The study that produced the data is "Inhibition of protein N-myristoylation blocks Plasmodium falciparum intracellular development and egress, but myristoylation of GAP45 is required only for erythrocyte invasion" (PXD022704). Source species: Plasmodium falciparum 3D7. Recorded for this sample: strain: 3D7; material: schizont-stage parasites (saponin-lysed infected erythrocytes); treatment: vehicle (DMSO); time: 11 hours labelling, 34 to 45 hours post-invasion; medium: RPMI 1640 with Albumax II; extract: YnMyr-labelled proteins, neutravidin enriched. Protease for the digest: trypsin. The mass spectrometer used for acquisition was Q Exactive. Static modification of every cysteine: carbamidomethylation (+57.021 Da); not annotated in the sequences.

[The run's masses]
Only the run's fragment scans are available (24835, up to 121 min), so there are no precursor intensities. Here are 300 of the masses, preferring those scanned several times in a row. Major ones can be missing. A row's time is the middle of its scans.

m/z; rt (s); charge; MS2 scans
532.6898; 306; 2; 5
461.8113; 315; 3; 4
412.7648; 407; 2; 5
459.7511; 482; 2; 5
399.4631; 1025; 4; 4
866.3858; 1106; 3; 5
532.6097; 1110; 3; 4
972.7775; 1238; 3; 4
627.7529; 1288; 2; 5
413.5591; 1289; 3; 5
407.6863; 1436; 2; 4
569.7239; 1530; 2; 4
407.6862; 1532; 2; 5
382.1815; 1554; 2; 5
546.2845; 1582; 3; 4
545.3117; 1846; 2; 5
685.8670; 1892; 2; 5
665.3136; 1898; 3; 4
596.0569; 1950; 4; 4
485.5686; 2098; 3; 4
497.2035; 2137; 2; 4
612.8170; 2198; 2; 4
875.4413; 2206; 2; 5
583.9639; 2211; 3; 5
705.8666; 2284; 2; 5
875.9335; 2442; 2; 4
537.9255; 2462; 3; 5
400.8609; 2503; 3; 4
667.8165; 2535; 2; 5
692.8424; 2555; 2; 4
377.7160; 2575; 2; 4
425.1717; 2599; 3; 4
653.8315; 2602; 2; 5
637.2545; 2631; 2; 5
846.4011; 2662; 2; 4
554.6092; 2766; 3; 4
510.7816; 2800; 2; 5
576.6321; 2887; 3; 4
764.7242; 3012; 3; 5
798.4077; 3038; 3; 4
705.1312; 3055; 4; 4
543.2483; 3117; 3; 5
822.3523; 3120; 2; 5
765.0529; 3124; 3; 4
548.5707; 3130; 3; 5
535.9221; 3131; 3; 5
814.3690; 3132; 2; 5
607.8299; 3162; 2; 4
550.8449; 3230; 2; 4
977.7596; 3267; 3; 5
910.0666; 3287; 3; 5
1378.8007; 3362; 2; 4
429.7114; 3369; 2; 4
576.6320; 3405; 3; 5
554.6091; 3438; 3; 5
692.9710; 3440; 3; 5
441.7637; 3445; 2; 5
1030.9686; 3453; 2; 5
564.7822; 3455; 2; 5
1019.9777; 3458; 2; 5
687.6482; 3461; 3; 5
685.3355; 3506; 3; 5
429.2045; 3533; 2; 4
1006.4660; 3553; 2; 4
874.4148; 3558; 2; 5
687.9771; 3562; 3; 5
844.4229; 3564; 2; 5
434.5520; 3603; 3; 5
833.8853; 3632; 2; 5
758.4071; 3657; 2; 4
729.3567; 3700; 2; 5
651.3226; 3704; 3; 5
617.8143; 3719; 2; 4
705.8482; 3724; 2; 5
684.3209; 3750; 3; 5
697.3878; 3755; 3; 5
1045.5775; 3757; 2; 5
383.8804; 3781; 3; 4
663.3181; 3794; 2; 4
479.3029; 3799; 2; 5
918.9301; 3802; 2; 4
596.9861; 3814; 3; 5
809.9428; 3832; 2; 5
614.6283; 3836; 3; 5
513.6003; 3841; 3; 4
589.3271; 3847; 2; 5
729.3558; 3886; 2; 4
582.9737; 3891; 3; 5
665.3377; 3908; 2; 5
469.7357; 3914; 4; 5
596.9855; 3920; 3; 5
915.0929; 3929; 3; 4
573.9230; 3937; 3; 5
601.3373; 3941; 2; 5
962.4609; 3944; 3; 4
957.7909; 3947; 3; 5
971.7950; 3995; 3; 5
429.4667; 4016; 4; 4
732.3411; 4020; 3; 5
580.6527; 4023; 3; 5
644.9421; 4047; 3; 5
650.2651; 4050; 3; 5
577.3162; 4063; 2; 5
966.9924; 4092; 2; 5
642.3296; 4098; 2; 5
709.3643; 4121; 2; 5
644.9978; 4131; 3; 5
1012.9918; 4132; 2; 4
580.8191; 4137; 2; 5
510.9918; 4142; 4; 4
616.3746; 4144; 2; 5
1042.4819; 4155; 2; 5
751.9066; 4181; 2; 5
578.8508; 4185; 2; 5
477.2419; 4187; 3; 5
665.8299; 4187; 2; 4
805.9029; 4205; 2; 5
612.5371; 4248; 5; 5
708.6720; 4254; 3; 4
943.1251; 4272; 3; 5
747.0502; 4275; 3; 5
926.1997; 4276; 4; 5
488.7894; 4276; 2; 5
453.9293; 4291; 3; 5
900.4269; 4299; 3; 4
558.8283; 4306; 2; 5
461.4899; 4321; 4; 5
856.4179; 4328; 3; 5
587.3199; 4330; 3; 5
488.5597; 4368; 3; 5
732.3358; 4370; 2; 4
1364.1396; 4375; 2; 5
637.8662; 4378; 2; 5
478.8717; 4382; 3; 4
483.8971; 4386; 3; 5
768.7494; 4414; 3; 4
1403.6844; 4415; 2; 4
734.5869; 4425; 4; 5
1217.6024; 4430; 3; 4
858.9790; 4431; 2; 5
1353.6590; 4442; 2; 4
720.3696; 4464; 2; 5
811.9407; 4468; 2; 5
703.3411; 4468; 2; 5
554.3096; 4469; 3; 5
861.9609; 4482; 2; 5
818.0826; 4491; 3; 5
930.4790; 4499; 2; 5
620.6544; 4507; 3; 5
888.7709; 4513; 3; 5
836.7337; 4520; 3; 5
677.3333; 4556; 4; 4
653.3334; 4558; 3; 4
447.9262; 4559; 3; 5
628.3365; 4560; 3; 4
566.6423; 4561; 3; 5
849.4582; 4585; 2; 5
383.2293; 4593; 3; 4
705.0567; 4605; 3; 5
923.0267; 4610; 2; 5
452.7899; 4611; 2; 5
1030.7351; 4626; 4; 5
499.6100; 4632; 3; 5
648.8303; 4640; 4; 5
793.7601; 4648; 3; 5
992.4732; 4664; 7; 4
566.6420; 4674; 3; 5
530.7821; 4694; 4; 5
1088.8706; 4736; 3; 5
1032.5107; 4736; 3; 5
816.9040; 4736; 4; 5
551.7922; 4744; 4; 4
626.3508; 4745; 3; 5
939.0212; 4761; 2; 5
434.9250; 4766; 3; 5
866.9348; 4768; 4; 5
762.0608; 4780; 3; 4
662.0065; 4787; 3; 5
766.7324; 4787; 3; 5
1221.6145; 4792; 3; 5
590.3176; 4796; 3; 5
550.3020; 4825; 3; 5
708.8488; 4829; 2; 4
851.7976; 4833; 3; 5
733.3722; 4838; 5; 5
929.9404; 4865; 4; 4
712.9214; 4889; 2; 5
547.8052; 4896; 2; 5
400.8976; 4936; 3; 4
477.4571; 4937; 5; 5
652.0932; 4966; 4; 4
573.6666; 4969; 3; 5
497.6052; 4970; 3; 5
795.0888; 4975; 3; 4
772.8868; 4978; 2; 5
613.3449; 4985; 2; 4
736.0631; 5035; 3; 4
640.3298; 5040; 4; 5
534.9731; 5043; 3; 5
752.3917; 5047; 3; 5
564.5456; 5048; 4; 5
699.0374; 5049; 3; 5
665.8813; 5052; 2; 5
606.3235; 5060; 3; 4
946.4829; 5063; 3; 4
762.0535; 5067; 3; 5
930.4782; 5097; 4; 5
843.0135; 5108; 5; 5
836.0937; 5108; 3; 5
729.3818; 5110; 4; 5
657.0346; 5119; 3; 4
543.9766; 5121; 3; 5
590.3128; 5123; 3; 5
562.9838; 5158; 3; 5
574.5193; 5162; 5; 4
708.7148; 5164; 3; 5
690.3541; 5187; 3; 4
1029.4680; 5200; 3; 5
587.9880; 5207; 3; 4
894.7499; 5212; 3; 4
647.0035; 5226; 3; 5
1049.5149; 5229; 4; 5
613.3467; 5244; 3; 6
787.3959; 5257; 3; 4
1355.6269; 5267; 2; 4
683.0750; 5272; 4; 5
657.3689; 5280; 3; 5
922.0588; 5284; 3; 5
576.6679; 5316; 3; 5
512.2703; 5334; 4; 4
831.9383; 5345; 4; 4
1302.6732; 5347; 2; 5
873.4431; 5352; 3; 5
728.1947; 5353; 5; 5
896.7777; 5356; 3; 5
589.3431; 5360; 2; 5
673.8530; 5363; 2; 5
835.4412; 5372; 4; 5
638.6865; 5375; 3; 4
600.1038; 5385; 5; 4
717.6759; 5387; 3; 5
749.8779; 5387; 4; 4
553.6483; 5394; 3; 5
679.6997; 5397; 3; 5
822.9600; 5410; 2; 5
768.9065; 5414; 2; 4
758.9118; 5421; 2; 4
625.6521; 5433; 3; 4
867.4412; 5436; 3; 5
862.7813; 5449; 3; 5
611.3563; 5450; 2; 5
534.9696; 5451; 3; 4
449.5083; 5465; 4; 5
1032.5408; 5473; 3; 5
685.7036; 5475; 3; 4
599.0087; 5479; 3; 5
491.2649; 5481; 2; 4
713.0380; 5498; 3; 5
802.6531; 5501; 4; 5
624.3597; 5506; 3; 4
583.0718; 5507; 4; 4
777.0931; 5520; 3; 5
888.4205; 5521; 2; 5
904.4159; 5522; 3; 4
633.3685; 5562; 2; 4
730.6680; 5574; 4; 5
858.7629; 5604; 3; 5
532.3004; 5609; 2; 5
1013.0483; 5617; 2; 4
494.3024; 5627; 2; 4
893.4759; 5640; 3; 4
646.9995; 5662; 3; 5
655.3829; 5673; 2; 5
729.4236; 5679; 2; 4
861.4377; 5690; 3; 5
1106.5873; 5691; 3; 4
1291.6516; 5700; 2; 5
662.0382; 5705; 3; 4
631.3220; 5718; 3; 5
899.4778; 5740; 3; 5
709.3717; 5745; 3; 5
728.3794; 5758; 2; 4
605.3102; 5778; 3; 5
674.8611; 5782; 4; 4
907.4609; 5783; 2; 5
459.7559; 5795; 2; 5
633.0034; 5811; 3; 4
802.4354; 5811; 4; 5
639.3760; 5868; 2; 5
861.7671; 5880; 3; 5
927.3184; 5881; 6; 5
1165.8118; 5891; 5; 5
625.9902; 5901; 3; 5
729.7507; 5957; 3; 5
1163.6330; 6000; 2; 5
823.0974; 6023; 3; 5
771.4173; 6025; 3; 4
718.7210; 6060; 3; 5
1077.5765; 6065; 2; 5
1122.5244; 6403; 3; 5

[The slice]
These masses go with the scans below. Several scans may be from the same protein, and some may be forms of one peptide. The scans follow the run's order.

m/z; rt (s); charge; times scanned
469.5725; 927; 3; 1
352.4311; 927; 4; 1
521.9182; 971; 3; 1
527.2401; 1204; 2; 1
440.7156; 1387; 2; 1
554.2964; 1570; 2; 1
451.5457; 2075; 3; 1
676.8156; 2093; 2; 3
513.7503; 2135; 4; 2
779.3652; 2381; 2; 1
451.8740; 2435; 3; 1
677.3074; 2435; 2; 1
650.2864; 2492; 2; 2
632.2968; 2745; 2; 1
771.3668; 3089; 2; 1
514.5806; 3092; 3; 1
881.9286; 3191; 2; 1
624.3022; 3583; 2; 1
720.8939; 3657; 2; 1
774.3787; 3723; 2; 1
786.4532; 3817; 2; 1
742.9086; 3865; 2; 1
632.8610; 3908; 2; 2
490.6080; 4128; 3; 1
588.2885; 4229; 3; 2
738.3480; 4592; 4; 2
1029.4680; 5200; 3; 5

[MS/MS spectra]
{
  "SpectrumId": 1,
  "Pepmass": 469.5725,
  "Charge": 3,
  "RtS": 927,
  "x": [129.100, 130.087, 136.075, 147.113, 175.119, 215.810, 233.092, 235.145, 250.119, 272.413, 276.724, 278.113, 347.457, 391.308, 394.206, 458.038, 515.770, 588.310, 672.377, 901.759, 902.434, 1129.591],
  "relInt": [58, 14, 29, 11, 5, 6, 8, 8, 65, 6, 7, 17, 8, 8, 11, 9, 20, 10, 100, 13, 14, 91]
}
Fragment assignments: y1+ = 147.113 | y6+ = 672.377 | y7++ = 394.206 | y8+ = 902.434 | y9++ = 515.770 | y10+ = 1129.591 | b2+ = 278.113 | y1-NH3+ = 130.087 | a2+ = 250.119 | imm. Y = 136.075
Match: NYVKDDNRPSAK (0.99)

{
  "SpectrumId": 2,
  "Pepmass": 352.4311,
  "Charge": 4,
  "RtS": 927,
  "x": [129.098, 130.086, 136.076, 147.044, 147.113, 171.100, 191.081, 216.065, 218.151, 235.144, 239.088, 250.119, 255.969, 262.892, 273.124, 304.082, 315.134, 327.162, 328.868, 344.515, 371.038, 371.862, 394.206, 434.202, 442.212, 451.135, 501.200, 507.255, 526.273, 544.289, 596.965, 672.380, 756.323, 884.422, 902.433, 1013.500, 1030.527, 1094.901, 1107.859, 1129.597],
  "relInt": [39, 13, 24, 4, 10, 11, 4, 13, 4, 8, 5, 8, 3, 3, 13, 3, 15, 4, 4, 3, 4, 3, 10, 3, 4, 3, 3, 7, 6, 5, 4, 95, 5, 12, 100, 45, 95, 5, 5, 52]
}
The same neutral mass as scan 1, in a different charge state and at about the same time. Recurring here: that scan's y1+, y6+, y7++, y8+ and y10+.
Fragment assignments: y1+ = 147.113 | y2+ = 218.151 | y6+ = 672.380 | y7++ = 394.206 | y8+ = 902.433 | y9+ = 1030.527 | y10+ = 1129.597 | y1-NH3+ = 130.086 | y8-H2O+ = 884.422 | y9-NH3+ = 1013.500 | y9-NH3++ = 507.255 | a2+ = 250.119 | imm. Y = 136.076
Match: NYVKDDNRPSAK (0.99)

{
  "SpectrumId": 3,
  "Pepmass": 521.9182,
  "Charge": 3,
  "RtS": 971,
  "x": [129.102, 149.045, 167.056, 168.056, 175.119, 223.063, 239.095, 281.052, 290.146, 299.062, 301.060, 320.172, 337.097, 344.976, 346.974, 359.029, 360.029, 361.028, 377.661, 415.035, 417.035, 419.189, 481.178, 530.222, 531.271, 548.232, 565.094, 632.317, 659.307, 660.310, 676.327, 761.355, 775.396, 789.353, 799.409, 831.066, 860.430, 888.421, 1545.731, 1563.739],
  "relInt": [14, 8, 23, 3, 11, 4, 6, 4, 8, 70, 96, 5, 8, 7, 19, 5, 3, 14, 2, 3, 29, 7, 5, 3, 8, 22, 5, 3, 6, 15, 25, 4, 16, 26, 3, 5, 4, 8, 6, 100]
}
Fragment assignments: y1+ = 175.119 | y2+ = 290.146 | y3+ = 419.189 | y4+ = 548.232 | y5+ = 676.327 | y6+ = 775.396 | b2+ = 320.172 | b4+ = 531.271 | b5+ = 660.310 | b6+ = 789.353 | b7+ = 888.421 | y4-H2O+ = 530.222 | y5-NH3+ = 659.307 | a5+ = 632.317 | a6+ = 761.355 | a7+ = 860.430 | precursor+ = 1563.739
Match: RYPNEEVKEEDR (0.99)

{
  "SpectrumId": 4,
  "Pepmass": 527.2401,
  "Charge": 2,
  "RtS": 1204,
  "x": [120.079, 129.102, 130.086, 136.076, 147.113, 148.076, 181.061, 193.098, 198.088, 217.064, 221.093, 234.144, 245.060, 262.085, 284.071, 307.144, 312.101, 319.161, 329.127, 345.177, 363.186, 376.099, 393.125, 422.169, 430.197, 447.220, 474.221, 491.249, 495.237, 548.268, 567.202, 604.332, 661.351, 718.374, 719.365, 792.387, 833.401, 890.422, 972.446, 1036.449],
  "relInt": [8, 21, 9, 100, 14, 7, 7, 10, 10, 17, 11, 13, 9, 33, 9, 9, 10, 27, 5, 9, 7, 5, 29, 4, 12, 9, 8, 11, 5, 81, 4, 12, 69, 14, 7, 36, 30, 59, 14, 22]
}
Fragment assignments: y1+ = 147.113 | y3+ = 319.161 | y4+ = 447.220 | y5+ = 548.268 | y6+ = 661.351 | y7+ = 792.387 | b2+ = 262.085 | b3+ = 393.125 | y1-H2O+ = 129.102 | y1-NH3+ = 130.086 | y4-NH3+ = 430.197 | b2-CH4SO+ = 198.088 | b2-NH3+ = 245.060 | b3-CH4SO+ = 329.127 | b3-NH3+ = 376.099 | precursor-CH4SO++ = 495.237
Match: M(ox)NMITQGDK (0.99)

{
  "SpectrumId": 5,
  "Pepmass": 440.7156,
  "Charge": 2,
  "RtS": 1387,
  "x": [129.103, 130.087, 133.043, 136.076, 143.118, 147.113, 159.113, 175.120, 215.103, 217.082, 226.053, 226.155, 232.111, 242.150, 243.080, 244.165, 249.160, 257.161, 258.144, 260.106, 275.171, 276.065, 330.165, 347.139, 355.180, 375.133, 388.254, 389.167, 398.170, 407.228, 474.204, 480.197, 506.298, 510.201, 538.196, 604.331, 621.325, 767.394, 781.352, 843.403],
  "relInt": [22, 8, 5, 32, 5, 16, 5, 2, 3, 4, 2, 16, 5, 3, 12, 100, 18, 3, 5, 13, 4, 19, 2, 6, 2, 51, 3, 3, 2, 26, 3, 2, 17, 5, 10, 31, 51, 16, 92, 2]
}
Fragment assignments: y1+ = 147.113 | y2+ = 244.165 | y3+ = 407.228 | y4+ = 506.298 | y5+ = 621.325 | y6+ = 781.352 | b2+ = 260.106 | b3+ = 375.133 | b4+ = 474.204 | y1-H2O+ = 129.103 | y1-NH3+ = 130.087 | y2-H2O+ = 226.155 | a2+ = 232.111 | a3+ = 347.139 | int DV = 215.103 | int CD = 276.065 | int CDVY = 538.196 | imm. C(cam) = 133.043 | imm. Y = 136.076
Match: VCDVYPK (0.99)

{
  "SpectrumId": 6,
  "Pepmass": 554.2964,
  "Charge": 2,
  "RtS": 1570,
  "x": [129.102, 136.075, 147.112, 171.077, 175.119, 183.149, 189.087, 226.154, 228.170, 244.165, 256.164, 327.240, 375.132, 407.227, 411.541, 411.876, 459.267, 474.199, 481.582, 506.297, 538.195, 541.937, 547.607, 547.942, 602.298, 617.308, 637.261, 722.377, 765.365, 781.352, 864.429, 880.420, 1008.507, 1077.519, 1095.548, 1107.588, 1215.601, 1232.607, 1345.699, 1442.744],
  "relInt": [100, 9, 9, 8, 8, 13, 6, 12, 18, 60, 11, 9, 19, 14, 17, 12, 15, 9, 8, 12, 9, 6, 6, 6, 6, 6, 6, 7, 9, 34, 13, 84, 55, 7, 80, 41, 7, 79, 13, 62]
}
Relative to scan 5, this peptide measures about 227.16 Da heavier. Shared peaks include scan 5's y1+, y2+, y3+, y4+ and y6+. Shifted by that mass: scan 5's b3+ to 602.298 (b5+ here).
Fragment assignments: y1+ = 147.112 | y2+ = 244.165 | y3+ = 407.227 | y4+ = 506.297 | y6+ = 781.352 | y7+ = 880.420 | y8+ = 1008.507 | b2+ = 228.170 | b3+ = 327.240 | b5+ = 602.298 | b7+ = 864.429 | y1-H2O+ = 129.102 | y2-H2O+ = 226.154 | precursor+ = 1107.588 | int VCD = 375.132 | int VCDV = 474.199 | int CDVY = 538.195 | imm. Y = 136.075
Match: VKVCDVYPK (0.99)

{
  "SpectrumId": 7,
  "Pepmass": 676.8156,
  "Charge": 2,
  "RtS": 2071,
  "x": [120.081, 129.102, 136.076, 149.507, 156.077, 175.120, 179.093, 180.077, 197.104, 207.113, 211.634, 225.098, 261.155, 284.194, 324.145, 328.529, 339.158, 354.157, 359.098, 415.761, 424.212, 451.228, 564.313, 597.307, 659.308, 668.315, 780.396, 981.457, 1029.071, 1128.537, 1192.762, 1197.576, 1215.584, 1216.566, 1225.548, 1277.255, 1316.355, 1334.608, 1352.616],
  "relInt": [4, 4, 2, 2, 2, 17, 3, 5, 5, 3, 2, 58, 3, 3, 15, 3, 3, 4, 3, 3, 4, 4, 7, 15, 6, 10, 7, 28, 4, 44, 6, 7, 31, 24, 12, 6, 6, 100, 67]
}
Fragment assignments: y1+ = 175.120 | y3+ = 451.228 | y4+ = 564.313 | y6+ = 780.396 | y8+ = 981.457 | y9+ = 1128.537 | y10+ = 1215.584 | b2+ = 225.098 | y10-H2O+ = 1197.576 | b3-H2O+ = 354.157 | a2+ = 197.104 | precursor-NH3++ = 668.315 | precursor+ = 1352.616 | imm. F = 120.081
Match: HSFSNSEIFER (0.99)

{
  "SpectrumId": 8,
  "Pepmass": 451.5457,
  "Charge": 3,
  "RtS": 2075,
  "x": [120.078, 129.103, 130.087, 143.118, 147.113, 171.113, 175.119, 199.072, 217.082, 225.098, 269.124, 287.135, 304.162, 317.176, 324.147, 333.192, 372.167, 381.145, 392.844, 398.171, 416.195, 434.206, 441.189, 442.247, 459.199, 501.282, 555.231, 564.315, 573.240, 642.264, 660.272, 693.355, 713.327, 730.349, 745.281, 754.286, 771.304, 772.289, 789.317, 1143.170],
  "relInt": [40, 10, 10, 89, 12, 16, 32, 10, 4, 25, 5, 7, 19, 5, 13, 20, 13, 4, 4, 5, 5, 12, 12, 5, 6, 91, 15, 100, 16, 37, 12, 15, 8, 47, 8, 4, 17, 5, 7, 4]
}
Same neutral mass as scan 7, at another charge and at about the same time. Recurring here: that scan's b2+, y1+ and y4+.
Fragment assignments: y1+ = 175.119 | y2+ = 304.162 | y4+ = 564.315 | y5+ = 693.355 | b2+ = 225.098 | b3+ = 372.167 | b4+ = 459.199 | b5+ = 573.240 | b6+ = 660.272 | b7+ = 789.317 | y2-NH3+ = 287.135 | y3-NH3+ = 434.206 | b4-H2O+ = 441.189 | b5-H2O+ = 555.231 | b6-H2O+ = 642.264 | b7-H2O+ = 771.304 | b7-NH3+ = 772.289 | int SE-H2O = 199.072 | int SE = 217.082 | imm. F = 120.078
Match: HSFSNSEIFER (0.99)

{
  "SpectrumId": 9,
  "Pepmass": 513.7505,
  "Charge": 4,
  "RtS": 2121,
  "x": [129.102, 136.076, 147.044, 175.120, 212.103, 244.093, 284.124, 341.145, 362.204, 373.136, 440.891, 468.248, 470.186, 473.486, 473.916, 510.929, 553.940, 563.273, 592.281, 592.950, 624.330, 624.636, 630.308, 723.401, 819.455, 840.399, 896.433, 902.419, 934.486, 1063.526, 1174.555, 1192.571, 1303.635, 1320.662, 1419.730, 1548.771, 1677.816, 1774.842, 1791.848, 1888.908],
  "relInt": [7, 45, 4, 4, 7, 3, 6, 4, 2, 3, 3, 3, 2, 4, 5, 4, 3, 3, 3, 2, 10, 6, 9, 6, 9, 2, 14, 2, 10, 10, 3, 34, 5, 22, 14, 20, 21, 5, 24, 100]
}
Fragment assignments: y1+ = 175.120 | y6+ = 819.455 | y7+ = 934.486 | y8+ = 1063.526 | y9+ = 1192.571 | y10+ = 1320.662 | y10+++ = 440.891 | y11+ = 1419.730 | y11+++ = 473.916 | y12+ = 1548.771 | y13+ = 1677.816 | y14+ = 1791.848 | y14++ = 896.433 | y15+ = 1888.908 | y15+++ = 630.308 | y9-H2O+ = 1174.555 | y10-NH3+ = 1303.635 | y14-NH3+ = 1774.842 | int PN = 212.103 | int NE = 244.093 | int PNE = 341.145 | int NEE = 373.136 | int PNEE = 470.186 | imm. Y = 136.076
Match: YPNEEVKEEDRFNLNR (0.99)

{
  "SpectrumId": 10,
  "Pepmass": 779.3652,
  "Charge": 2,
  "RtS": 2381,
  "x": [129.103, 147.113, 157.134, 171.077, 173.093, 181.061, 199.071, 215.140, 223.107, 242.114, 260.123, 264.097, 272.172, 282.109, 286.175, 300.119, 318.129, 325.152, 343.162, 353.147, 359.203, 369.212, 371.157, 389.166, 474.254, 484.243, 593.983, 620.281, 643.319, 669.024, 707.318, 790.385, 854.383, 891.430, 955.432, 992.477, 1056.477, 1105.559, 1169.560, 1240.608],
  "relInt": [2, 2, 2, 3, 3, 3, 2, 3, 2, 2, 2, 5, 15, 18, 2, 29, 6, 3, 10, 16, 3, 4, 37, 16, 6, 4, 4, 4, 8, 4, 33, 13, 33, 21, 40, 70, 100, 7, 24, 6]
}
Fragment assignments: y2+ = 272.172 | y3+ = 359.203 | y5+ = 620.281 | y6+ = 707.318 | y7+ = 854.383 | y8+ = 955.432 | y9+ = 1056.477 | y10+ = 1169.560 | y11+ = 1240.608 | b3+ = 318.129 | b4+ = 389.166 | y6-CH4SO+ = 643.319 | y7-CH4SO+ = 790.385 | y8-CH4SO+ = 891.430 | y9-CH4SO+ = 992.477 | y10-CH4SO+ = 1105.559 | b2-H2O+ = 199.071 | b3-H2O+ = 300.119 | b4-H2O+ = 371.157 | b5-H2O+ = 484.243 | int TA = 173.093 | int IT = 215.140 | int STA-H2O = 242.114 | int STA = 260.123 | int TAI = 286.175
Match: ESTAITTFSNM(ox)SPR (0.99)

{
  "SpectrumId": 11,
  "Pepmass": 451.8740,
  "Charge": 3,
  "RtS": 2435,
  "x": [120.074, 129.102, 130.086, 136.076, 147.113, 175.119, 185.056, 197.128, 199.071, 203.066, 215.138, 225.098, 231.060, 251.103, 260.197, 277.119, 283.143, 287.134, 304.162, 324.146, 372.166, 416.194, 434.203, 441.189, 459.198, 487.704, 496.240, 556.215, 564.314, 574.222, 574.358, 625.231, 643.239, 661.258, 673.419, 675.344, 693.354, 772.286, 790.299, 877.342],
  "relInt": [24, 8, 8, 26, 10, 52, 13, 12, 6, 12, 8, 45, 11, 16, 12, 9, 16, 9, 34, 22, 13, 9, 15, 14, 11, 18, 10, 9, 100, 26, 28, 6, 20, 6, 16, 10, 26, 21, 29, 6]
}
Against scan 7, the neutral mass is about 0.98 Da heavier. The peaks in common include scan 7's b2+, y1+ and y4+.
Fragment assignments: y1+ = 175.119 | y2+ = 304.162 | y4+ = 564.314 | y5+ = 693.354 | b2+ = 225.098 | b3+ = 372.166 | b4+ = 459.198 | b5+ = 574.222 | b6+ = 661.258 | b7+ = 790.299 | y2-NH3+ = 287.134 | y3-NH3+ = 434.203 | y5-H2O+ = 675.344 | b4-H2O+ = 441.189 | b5-H2O+ = 556.215 | b7-H2O+ = 772.286 | int SN(deam)-H2O = 185.056 | int SN(deam) = 203.066 | int FE = 277.119
Match: HSFSN(deam)SEIFER (0.99)

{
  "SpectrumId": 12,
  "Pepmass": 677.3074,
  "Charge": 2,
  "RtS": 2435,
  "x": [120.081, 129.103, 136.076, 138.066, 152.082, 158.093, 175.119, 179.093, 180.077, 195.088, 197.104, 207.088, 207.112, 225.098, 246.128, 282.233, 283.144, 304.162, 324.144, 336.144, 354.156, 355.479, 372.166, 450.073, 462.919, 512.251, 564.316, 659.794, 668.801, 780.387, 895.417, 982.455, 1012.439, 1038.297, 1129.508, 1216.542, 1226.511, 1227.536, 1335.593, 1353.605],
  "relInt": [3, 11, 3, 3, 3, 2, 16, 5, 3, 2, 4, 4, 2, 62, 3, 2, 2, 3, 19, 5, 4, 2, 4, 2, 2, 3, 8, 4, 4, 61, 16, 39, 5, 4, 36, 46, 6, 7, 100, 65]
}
The same neutral mass as scan 11, in a different charge state and at about the same time. Shared peaks include that scan's b2+, b3+, y1+, y2+ and y4+.
Fragment assignments: y1+ = 175.119 | y2+ = 304.162 | y4+ = 564.316 | y6+ = 780.387 | y7+ = 895.417 | y8+ = 982.455 | y9+ = 1129.508 | y10+ = 1216.542 | b2+ = 225.098 | b3+ = 372.166 | y1-NH3+ = 158.093 | b2-H2O+ = 207.088 | b3-H2O+ = 354.156 | a2+ = 197.104 | precursor-NH3++ = 668.801 | precursor+ = 1353.605 | imm. F = 120.081
Match: HSFSN(deam)SEIFER (0.99)

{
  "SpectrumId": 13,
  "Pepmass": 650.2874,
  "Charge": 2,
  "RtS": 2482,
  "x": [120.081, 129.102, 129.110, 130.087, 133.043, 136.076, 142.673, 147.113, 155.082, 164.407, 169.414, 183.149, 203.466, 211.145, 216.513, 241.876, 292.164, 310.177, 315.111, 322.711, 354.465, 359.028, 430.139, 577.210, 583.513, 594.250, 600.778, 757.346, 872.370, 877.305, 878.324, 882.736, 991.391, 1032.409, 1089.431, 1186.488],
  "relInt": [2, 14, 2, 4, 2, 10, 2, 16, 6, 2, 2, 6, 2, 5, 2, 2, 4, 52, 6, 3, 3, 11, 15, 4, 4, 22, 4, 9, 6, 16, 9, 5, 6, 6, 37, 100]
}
Fragment assignments: y1+ = 147.113 | y2+ = 310.177 | y6+ = 757.346 | y7+ = 872.370 | y8+ = 1032.409 | y9+ = 1089.431 | y10+ = 1186.488 | b2+ = 211.145 | y1-H2O+ = 129.102 | y1-NH3+ = 130.087 | y2-H2O+ = 292.164 | a2+ = 183.149 | int PG = 155.082 | int PGC = 315.111 | int PGCD = 430.139 | int PGCDF = 577.210 | imm. F = 120.081 | imm. C(cam) = 133.043 | imm. Y = 136.076
Match: IPGCDFNADYK (0.99)

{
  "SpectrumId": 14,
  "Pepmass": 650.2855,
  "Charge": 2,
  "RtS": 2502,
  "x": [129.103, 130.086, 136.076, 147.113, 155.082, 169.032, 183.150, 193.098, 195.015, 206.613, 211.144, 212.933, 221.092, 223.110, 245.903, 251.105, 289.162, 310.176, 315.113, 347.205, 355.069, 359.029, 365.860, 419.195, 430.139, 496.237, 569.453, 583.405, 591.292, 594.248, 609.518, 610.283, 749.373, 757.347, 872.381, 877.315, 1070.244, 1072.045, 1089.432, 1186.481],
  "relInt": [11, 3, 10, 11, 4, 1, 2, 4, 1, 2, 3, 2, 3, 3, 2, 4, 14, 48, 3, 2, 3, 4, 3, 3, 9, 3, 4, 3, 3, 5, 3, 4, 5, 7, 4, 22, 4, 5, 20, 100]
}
Same precursor as scan 13 and at about the same time. Shared peaks include scan 13's b2+, y1+, y2+, y6+, y7+, y9+ and y10+.
Fragment assignments: y1+ = 147.113 | y2+ = 310.176 | y4+ = 496.237 | y5+ = 610.283 | y6+ = 757.347 | y7+ = 872.381 | y9+ = 1089.432 | y10+ = 1186.481 | b2+ = 211.144 | y1-H2O+ = 129.103 | y1-NH3+ = 130.086 | a2+ = 183.150 | int PG = 155.082 | int PGC = 315.113 | int PGCD = 430.139 | imm. Y = 136.076
Match: IPGCDFNADYK (0.99)

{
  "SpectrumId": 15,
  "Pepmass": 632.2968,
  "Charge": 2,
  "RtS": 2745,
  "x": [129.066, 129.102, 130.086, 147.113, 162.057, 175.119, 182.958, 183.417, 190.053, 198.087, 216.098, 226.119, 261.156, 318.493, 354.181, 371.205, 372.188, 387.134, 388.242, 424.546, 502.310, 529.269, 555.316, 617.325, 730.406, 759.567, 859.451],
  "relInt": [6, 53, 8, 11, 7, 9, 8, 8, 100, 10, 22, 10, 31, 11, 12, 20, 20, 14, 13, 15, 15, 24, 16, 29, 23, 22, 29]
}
Fragment assignments: y1+ = 147.113 | y2+ = 261.156 | y5+ = 617.325 | y6+ = 730.406 | y7+ = 859.451 | b1+ = 190.053 | y1-H2O+ = 129.102 | y1-NH3+ = 130.086 | y3-H2O+ = 371.205 | y3-NH3+ = 372.188 | b3-H2O+ = 387.134 | a1+ = 162.057 | int NT-H2O = 198.087 | int NT = 216.098
Match: (ac)-M(ox)NTELDLQNK (0.99)

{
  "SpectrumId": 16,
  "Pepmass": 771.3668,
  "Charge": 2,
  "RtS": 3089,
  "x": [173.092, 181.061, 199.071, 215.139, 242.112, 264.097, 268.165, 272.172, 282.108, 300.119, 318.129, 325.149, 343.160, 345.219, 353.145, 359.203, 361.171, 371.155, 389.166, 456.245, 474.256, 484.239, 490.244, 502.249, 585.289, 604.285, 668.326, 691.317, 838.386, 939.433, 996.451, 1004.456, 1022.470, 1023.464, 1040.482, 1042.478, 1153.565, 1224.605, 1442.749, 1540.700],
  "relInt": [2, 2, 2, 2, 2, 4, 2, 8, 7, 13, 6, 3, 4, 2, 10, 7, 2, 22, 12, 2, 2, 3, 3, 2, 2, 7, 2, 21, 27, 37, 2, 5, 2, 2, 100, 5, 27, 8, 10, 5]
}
Compared with scan 10, the neutral mass is about 16.00 Da lighter. Recurring here: that scan's b3+, b4+, y2+ and y3+. Shifted by that mass: that scan's y5+ to 604.285, y6+ to 691.317, y7+ to 838.386, y8+ to 939.433, y9+ to 1040.482.
Fragment assignments: y2+ = 272.172 | y3+ = 359.203 | y4+ = 490.244 | y5+ = 604.285 | y6+ = 691.317 | y7+ = 838.386 | y8+ = 939.433 | y9+ = 1040.482 | y10+ = 1153.565 | y11+ = 1224.605 | b3+ = 318.129 | b4+ = 389.166 | b5+ = 502.249 | y9-H2O+ = 1022.470 | y9-NH3+ = 1023.464 | b2-H2O+ = 199.071 | b3-H2O+ = 300.119 | b4-H2O+ = 371.155 | b5-H2O+ = 484.239 | b6-H2O+ = 585.289 | a4+ = 361.171 | a5+ = 474.256 | int TA = 173.092 | int IT = 215.139
Match: ESTAITTFSNMSPR (0.99)

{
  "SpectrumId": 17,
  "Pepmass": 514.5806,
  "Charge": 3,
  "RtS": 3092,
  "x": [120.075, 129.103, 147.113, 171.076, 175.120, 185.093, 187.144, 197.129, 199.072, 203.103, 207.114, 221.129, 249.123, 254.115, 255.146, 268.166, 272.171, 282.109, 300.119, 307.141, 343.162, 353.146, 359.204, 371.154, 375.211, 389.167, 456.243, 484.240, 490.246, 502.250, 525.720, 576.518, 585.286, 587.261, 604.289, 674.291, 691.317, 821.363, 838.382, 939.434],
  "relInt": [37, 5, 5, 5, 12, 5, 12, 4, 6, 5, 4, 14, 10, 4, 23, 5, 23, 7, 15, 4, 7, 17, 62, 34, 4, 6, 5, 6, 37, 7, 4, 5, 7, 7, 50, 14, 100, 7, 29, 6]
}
The same neutral mass as scan 16, at another charge and at about the same time. Shared peaks include scan 16's b5+, y2+, y3+, y4+, y5+, y6+, y7+ and y8+.
Fragment assignments: y1+ = 175.120 | y2+ = 272.171 | y3+ = 359.204 | y4+ = 490.246 | y5+ = 604.289 | y6+ = 691.317 | y7+ = 838.382 | y8+ = 939.434 | b4+ = 389.167 | b5+ = 502.250 | y2-NH3+ = 255.146 | y5-NH3+ = 587.261 | y6-NH3+ = 674.291 | y7-NH3+ = 821.363 | b2-H2O+ = 199.072 | b3-H2O+ = 300.119 | b4-H2O+ = 371.154 | b5-H2O+ = 484.240 | b6-H2O+ = 585.286 | int SP = 185.093 | int TT = 203.103 | int TF-CO = 221.129 | int TF = 249.123
Match: ESTAITTFSNMSPR (0.99)

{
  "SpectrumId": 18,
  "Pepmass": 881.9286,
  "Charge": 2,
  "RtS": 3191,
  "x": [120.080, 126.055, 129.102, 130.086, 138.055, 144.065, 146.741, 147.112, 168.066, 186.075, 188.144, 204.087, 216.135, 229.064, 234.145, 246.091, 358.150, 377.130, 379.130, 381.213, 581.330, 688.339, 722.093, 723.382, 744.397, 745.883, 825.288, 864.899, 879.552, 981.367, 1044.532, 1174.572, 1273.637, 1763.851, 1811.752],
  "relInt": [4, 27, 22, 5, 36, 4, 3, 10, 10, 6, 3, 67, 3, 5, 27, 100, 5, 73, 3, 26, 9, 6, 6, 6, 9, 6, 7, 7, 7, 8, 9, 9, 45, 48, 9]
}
Fragment assignments: y1+ = 147.112 | y2+ = 234.145 | y3+ = 381.213 | y5+ = 581.330 | y6+ = 744.397 | y9+ = 1044.532 | y11+ = 1273.637 | b2+ = 246.091 | b3+ = 377.130 | y1-H2O+ = 129.102 | y1-NH3+ = 130.086 | y2-H2O+ = 216.135 | b2-NH3+ = 229.064 | imm. F = 120.080
Match: MNMITQGDKYSIFSK (0.99)

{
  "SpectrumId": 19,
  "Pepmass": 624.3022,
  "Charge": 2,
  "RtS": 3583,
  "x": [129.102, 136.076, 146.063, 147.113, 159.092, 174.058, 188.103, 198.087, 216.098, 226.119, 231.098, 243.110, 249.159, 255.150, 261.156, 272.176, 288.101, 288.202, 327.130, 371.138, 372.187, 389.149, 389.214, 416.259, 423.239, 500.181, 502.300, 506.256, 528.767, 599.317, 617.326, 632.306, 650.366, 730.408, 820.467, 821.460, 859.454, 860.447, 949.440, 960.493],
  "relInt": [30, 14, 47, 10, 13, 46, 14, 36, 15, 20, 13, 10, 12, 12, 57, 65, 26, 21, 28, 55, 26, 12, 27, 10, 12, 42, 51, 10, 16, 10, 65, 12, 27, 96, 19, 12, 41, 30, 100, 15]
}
Against scan 15, the neutral mass is about 15.99 Da lighter. The peaks in common include that scan's y1+, y2+, y5+, y6+ and y7+. Shifted by that mass: that scan's b1+ to 174.058.
Fragment assignments: y1+ = 147.113 | y2+ = 261.156 | y3+ = 389.214 | y4+ = 502.300 | y5+ = 617.326 | y6+ = 730.408 | y7+ = 859.454 | y8+ = 960.493 | b1+ = 174.058 | b2+ = 288.101 | b3+ = 389.149 | y1-H2O+ = 129.102 | y3-NH3+ = 372.187 | y5-H2O+ = 599.317 | y9-H2O++ = 528.767 | b3-H2O+ = 371.138 | b4-H2O+ = 500.181 | a1+ = 146.063 | int NT-CO = 188.103 | int NT-H2O = 198.087 | int NT = 216.098 | int TE = 231.098 | int QN = 243.110
Match: (ac)-MNTELDLQNK (0.99)

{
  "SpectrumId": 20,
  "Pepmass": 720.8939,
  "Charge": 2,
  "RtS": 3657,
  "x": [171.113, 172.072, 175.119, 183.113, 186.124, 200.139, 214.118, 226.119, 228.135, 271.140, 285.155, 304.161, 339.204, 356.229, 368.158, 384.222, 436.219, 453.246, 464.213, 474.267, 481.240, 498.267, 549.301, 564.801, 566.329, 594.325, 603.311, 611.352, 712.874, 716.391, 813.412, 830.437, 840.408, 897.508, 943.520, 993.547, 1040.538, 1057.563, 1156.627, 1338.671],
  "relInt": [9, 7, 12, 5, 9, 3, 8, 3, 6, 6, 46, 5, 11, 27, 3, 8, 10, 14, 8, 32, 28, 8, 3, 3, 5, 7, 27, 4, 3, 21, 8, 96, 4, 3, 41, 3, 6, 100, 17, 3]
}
Fragment assignments: y1+ = 175.119 | y2+ = 304.161 | y4+ = 474.267 | y5+ = 603.311 | y6+ = 716.391 | y7+ = 830.437 | y8+ = 943.520 | y9+ = 1057.563 | y10+ = 1156.627 | b2+ = 171.113 | b3+ = 285.155 | b4+ = 384.222 | b5+ = 498.267 | b6+ = 611.352 | y7-NH3+ = 813.412 | y9-NH3+ = 1040.538 | b5-NH3+ = 481.240 | b6-NH3+ = 594.325 | a4+ = 356.229 | int GN = 172.072 | int NV-CO = 186.124 | int NI-CO = 200.139 | int NV = 214.118 | int NI = 228.135 | int GNV = 271.140
Match: IGNVNINLEGLER (0.99)

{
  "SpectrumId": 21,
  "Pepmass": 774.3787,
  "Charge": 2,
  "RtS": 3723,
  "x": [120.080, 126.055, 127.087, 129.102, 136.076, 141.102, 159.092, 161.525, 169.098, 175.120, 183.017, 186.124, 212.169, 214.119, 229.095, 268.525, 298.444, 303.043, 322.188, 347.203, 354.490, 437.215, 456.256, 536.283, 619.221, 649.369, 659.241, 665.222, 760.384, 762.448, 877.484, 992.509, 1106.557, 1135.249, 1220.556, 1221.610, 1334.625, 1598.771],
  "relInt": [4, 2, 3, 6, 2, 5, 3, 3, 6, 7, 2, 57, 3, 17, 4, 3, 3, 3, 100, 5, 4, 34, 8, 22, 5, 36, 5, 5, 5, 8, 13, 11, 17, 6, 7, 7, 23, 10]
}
Fragment assignments: y1+ = 175.120 | y2+ = 322.188 | y3+ = 437.215 | y4+ = 536.283 | y5+ = 649.369 | y6+ = 762.448 | y7+ = 877.484 | y8+ = 992.509 | y9+ = 1106.557 | y11+ = 1334.625 | b2+ = 214.119 | a2+ = 186.124 | int NN = 229.095 | imm. F = 120.080
Match: NVNNNDDILVDFR (0.99)

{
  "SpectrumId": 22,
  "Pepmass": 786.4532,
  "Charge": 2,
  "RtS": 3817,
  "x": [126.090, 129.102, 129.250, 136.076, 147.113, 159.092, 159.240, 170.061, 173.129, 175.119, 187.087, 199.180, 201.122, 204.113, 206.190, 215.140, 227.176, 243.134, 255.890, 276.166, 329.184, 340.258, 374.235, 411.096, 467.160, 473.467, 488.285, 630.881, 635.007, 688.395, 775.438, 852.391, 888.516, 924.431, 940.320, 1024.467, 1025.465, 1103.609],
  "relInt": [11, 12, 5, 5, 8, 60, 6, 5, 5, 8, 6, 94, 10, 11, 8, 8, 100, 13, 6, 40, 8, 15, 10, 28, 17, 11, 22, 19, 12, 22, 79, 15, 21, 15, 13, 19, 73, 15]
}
Fragment assignments: y1+ = 147.113 | y3+ = 374.235 | y4+ = 488.285 | y6+ = 688.395 | y7+ = 775.438 | y8+ = 888.516 | y10+ = 1103.609 | b2+ = 227.176 | b3+ = 340.258 | y1-H2O+ = 129.102 | a2+ = 199.180 | int LS-CO = 173.129 | int LS = 201.122 | int IE-CO = 215.140 | int IE = 243.134 | int TNL = 329.184
Match: LIIETNLSSINNIK (0.99)

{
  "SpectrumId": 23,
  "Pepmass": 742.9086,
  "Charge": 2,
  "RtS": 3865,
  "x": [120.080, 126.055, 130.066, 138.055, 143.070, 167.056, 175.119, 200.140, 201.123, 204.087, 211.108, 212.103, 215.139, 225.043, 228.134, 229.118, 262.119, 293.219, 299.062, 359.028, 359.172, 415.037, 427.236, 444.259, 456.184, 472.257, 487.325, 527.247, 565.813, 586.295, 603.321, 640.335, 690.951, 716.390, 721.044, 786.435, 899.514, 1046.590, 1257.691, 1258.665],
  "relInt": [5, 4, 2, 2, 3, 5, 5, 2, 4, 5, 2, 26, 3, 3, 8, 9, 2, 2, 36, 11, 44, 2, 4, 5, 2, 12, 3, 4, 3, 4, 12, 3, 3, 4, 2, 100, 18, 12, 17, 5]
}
Fragment assignments: y4+ = 487.325 | y7+ = 786.435 | y8+ = 899.514 | y9+ = 1046.590 | y11+ = 1257.691 | b2+ = 228.134 | b5+ = 586.295 | b2-NH3+ = 211.108 | a2+ = 200.140 | int NP = 212.103 | int NF = 262.119 | int PNF = 359.172 | int PNFI = 472.257 | int PSDNI = 527.247 | imm. F = 120.080
Match: INPNFIPSDNILK (0.90)

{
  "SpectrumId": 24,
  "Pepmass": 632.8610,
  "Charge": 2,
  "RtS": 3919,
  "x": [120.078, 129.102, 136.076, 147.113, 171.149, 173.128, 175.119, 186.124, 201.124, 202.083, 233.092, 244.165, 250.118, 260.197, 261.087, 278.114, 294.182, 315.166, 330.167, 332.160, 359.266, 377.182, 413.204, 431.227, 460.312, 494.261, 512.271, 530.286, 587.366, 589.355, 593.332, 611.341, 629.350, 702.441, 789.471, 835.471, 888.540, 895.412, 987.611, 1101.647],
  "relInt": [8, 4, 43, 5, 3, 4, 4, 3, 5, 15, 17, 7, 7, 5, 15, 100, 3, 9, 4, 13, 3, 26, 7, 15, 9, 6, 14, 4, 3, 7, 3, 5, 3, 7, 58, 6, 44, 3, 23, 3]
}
Fragment assignments: y1+ = 147.113 | y2+ = 260.197 | y3+ = 359.266 | y4+ = 460.312 | y5+ = 589.355 | y6+ = 702.441 | y7+ = 789.471 | y8+ = 888.540 | y9+ = 987.611 | y10+ = 1101.647 | b2+ = 278.114 | b3+ = 377.182 | y1-H2O+ = 129.102 | b2-NH3+ = 261.087 | a2+ = 250.118 | int SI-CO = 173.128 | int SI = 201.124 | int SIE = 330.167 | imm. Y = 136.076
Match: YNVVSIETVLK (0.99)

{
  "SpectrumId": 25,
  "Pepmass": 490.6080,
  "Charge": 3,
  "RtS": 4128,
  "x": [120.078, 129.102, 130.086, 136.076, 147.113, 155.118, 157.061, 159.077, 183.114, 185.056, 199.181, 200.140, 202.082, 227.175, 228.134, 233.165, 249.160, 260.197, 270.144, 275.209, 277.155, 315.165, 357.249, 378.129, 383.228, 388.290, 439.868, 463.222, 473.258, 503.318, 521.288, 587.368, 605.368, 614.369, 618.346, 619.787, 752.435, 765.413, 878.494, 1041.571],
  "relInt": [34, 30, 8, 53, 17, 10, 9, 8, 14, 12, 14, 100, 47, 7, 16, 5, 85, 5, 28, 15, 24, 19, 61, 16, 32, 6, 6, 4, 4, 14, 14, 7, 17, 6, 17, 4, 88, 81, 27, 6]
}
Fragment assignments: y1+ = 147.113 | y2+ = 275.209 | y3+ = 388.290 | y4+ = 503.318 | y5+ = 618.346 | y6+ = 765.413 | y7+ = 878.494 | y8+ = 1041.571 | y8++ = 521.288 | b2+ = 202.082 | b3+ = 315.165 | y1-H2O+ = 129.102 | y1-NH3+ = 130.086 | b2-NH3+ = 185.056 | int FDD = 378.129 | imm. F = 120.078 | imm. Y = 136.076
Match: SNLLYIFDDIKK via the M+1 peak (0.99)

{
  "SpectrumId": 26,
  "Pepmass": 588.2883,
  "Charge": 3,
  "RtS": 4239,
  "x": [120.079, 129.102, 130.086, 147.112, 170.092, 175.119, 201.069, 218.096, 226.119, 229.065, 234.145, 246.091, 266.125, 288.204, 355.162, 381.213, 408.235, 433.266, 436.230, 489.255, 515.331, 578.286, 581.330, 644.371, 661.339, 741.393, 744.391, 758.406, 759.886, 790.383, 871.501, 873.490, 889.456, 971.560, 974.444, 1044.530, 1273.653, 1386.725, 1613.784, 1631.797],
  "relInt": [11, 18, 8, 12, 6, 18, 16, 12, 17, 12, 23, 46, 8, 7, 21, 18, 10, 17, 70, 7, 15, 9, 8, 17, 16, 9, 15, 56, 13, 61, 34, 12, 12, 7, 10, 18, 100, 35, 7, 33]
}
Same neutral mass as scan 18, in a different charge state, but 17 min later. Shared peaks include that scan's b2+, y1+, y2+, y3+, y5+, y6+, y9+ and y11+.
Fragment assignments: y1+ = 147.112 | y2+ = 234.145 | y3+ = 381.213 | y5+ = 581.330 | y6+ = 744.391 | y9+ = 1044.530 | y11+ = 1273.653 | y12+ = 1386.725 | y14+ = 1631.797 | b2+ = 246.091 | y1-H2O+ = 129.102 | y1-NH3+ = 130.086 | y10-NH3++ = 578.286 | y14-H2O+ = 1613.784 | b2-NH3+ = 229.065 | a2+ = 218.096 | imm. F = 120.079
Match: MNMITQGDKYSIFSK (0.99)
Probably co-isolated: HQGLPQEVLNENLLR, 3+, precursor 587.32. Ions: y1+ = 175.119 | b2+ = 266.125 | y2+ = 288.204 | b4+ = 436.230 | y4+ = 515.331 | y5+ = 644.371 | b6+ = 661.339 | b7+ = 790.383 | y7+ = 871.501 | b8+ = 889.456

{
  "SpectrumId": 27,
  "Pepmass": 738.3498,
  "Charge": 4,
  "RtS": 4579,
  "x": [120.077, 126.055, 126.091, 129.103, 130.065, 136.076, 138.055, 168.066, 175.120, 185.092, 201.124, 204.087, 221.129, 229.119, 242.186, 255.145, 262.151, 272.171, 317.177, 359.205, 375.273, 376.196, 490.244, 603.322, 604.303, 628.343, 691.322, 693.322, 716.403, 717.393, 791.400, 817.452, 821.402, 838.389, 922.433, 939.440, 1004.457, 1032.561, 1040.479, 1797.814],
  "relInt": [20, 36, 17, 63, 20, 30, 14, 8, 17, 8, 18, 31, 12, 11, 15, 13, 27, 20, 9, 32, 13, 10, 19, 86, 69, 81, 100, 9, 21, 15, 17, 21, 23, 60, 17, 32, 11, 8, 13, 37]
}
Against scan 17, the neutral mass is about 1408.65 Da heavier. Shared peaks include scan 17's y1+, y2+, y3+, y4+, y6+, y7+ and y8+. Shifted by that mass: that scan's b4+ to 1797.814 (b16+ here).
Fragment assignments: y1+ = 175.120 | y2+ = 272.171 | y3+ = 359.205 | y4+ = 490.244 | y6+ = 691.322 | y7+ = 838.389 | y8+ = 939.440 | y9+ = 1040.479 | b2+ = 242.186 | b16+ = 1797.814 | y2-NH3+ = 255.145 | int SP = 185.092 | imm. Y = 136.076
Match: KIPGCDFNADYKESTAITTFSNMSPR (0.90)

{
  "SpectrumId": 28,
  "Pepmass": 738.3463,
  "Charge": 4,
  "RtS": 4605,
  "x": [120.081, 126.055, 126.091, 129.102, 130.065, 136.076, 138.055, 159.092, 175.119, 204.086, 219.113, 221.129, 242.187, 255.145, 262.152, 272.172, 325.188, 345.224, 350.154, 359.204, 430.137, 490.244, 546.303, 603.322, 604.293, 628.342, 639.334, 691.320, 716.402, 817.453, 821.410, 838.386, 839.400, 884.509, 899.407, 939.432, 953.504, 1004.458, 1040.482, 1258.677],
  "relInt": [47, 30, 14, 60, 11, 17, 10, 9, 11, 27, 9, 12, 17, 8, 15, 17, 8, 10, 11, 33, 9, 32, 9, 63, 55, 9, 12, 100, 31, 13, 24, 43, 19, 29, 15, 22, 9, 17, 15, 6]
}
Same precursor as scan 27 and at about the same time. The peaks in common include scan 27's y1+, y2+, y3+, y4+, y6+, y7+, y8+ and y9+.
Fragment assignments: y1+ = 175.119 | y2+ = 272.172 | y3+ = 359.204 | y4+ = 490.244 | y5+ = 604.293 | y6+ = 691.320 | y7+ = 838.386 | y8+ = 939.432 | y9+ = 1040.482 | b2+ = 242.187 | b16++ = 899.407 | y2-NH3+ = 255.145 | int PGCD = 430.137 | imm. F = 120.081 | imm. Y = 136.076
Match: KIPGCDFNADYKESTAITTFSNMSPR (0.90)

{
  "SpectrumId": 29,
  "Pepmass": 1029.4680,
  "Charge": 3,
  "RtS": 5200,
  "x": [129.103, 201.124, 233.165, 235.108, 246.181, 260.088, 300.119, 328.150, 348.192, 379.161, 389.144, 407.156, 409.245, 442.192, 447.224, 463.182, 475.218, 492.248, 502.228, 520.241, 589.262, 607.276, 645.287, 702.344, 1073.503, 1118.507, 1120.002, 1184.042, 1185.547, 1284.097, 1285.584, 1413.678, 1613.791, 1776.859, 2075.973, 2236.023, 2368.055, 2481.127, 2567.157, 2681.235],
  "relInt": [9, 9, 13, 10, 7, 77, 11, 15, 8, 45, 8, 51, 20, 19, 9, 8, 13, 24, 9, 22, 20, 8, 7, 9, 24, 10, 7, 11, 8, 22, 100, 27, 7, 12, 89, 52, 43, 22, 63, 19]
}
Fragment assignments: y2+ = 246.181 | y3+ = 409.245 | y9+ = 1073.503 | y11+ = 1285.584 | y12+ = 1413.678 | y14+ = 1613.791 | y15+ = 1776.859 | y18+ = 2075.973 | y19+ = 2236.023 | y19++ = 1118.507 | y20++ = 1184.042 | y22+ = 2567.157 | y22++ = 1284.097 | b3+ = 260.088 | b4+ = 407.156 | b5+ = 520.241 | b6+ = 607.276 | y1-H2O+ = 129.103 | b4-H2O+ = 389.144 | b5-H2O+ = 502.228 | b6-H2O+ = 589.262 | b7-H2O+ = 702.344 | a4+ = 379.161 | a5+ = 492.248 | int IS = 201.124 | int FS = 235.108 | int PSD = 300.119 | int FIS = 348.192 | int PSDY = 463.182
Match: SGDFISLMCPSDYSIKPDGCFSNVYVK (0.99)

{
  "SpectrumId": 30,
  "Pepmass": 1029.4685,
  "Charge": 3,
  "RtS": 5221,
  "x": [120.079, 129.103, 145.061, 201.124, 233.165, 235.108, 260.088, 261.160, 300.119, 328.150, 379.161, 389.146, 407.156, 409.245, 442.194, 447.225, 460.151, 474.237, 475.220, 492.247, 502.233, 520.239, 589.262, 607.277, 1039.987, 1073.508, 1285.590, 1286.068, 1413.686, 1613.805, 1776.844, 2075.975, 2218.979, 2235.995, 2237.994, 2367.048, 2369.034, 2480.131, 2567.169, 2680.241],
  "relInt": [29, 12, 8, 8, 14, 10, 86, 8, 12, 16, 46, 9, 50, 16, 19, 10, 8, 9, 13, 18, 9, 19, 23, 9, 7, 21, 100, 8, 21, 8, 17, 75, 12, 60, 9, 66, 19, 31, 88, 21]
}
The same precursor as scan 29 and at about the same time. Recurring here: that scan's y3+, y9+, y11+, y12+, y14+, y18+, y19+ and y22+.
Fragment assignments: y3+ = 409.245 | y9+ = 1073.508 | y11+ = 1285.590 | y12+ = 1413.686 | y14+ = 1613.805 | y18+ = 2075.975 | y19+ = 2235.995 | y20+ = 2367.048 | y21+ = 2480.131 | y22+ = 2567.169 | y23+ = 2680.241 | b2+ = 145.061 | b3+ = 260.088 | b4+ = 407.156 | b5+ = 520.239 | b6+ = 607.277 | y1-H2O+ = 129.103 | y19-NH3+ = 2218.979 | b4-H2O+ = 389.146 | b5-H2O+ = 502.233 | b6-H2O+ = 589.262 | a4+ = 379.161 | a5+ = 492.247 | int IS = 201.124 | int FI-CO = 233.165 | int FS = 235.108 | int FI = 261.160 | int PSD = 300.119 | int CPSD = 460.151 | imm. F = 120.079
Match: SGDFISLMCPSDYSIKPDGCFSNVYVK (0.99)

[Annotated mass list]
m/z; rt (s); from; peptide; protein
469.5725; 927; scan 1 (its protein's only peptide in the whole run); NYVKDDNRPSAK; Uncharacterized protein (A0A146LZZ4) (rests on one peptide)
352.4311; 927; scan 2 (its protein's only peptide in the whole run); NYVKDDNRPSAK; Uncharacterized protein (A0A146LZZ4) (rests on one peptide)
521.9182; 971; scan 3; RYPNEEVKEEDR; PFS38
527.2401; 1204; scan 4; M(ox)NMITQGDK; PFS38
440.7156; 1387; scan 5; VCDVYPK; PFS38
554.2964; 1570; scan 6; VKVCDVYPK; PFS38
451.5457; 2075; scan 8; HSFSNSEIFER; PFS38
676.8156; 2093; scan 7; HSFSNSEIFER; PFS38
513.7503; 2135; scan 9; YPNEEVKEEDRFNLNR; PFS38
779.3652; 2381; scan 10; ESTAITTFSNM(ox)SPR; PFS38
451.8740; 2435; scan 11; HSFSN(deam)SEIFER; PFS38
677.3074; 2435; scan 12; HSFSN(deam)SEIFER; PFS38
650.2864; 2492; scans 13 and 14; IPGCDFNADYK; PFS38
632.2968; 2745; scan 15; (ac)-M(ox)NTELDLQNK; Sorting assembly machinery 50 kDa subunit, putative (A0A143ZW95)
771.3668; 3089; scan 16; ESTAITTFSNMSPR; PFS38
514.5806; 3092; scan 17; ESTAITTFSNMSPR; PFS38
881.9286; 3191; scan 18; MNMITQGDKYSIFSK; PFS38
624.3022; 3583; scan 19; (ac)-MNTELDLQNK; Sorting assembly machinery 50 kDa subunit, putative (A0A143ZW95)
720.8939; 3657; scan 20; IGNVNINLEGLER; Sorting assembly machinery 50 kDa subunit, putative (A0A143ZW95)
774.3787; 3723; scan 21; NVNNNDDILVDFR; Sorting assembly machinery 50 kDa subunit, putative (A0A143ZW95)
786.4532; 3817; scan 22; LIIETNLSSINNIK; Sorting assembly machinery 50 kDa subunit, putative (A0A143ZW95)
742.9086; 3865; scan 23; INPNFIPSDNILK; Sorting assembly machinery 50 kDa subunit, putative (A0A143ZW95)
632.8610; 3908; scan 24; YNVVSIETVLK; PFS38
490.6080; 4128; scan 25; SNLLYIFDDIKK via the M+1 peak; Sorting assembly machinery 50 kDa subunit, putative (A0A143ZW95)
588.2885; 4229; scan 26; MNMITQGDKYSIFSK; PFS38
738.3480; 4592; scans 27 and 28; KIPGCDFNADYKESTAITTFSNMSPR; PFS38
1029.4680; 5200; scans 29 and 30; SGDFISLMCPSDYSIKPDGCFSNVYVK; PFS38

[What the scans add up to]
- Scans 3, 4, 5, 6, 7, 8, 9, 10, 11, 12, 13, 14, 16, 17, 18, 24, 26, 27, 28, 29 and 30: 12 peptides of Merozoite surface protein P38 (PFS38, Q8I423). These scans cover residues 153-178, 180-232, 239-264 and 311-321 of its 349 residues.
- Scans 15, 19, 20, 21, 22, 23 and 25: 6 peptides of Sorting assembly machinery 50 kDa subunit, putative (PF3D7_0608310, A0A143ZW95). These scans cover residues 1-23, 27-38, 72-84, 153-166 and 201-213 of its 453 residues.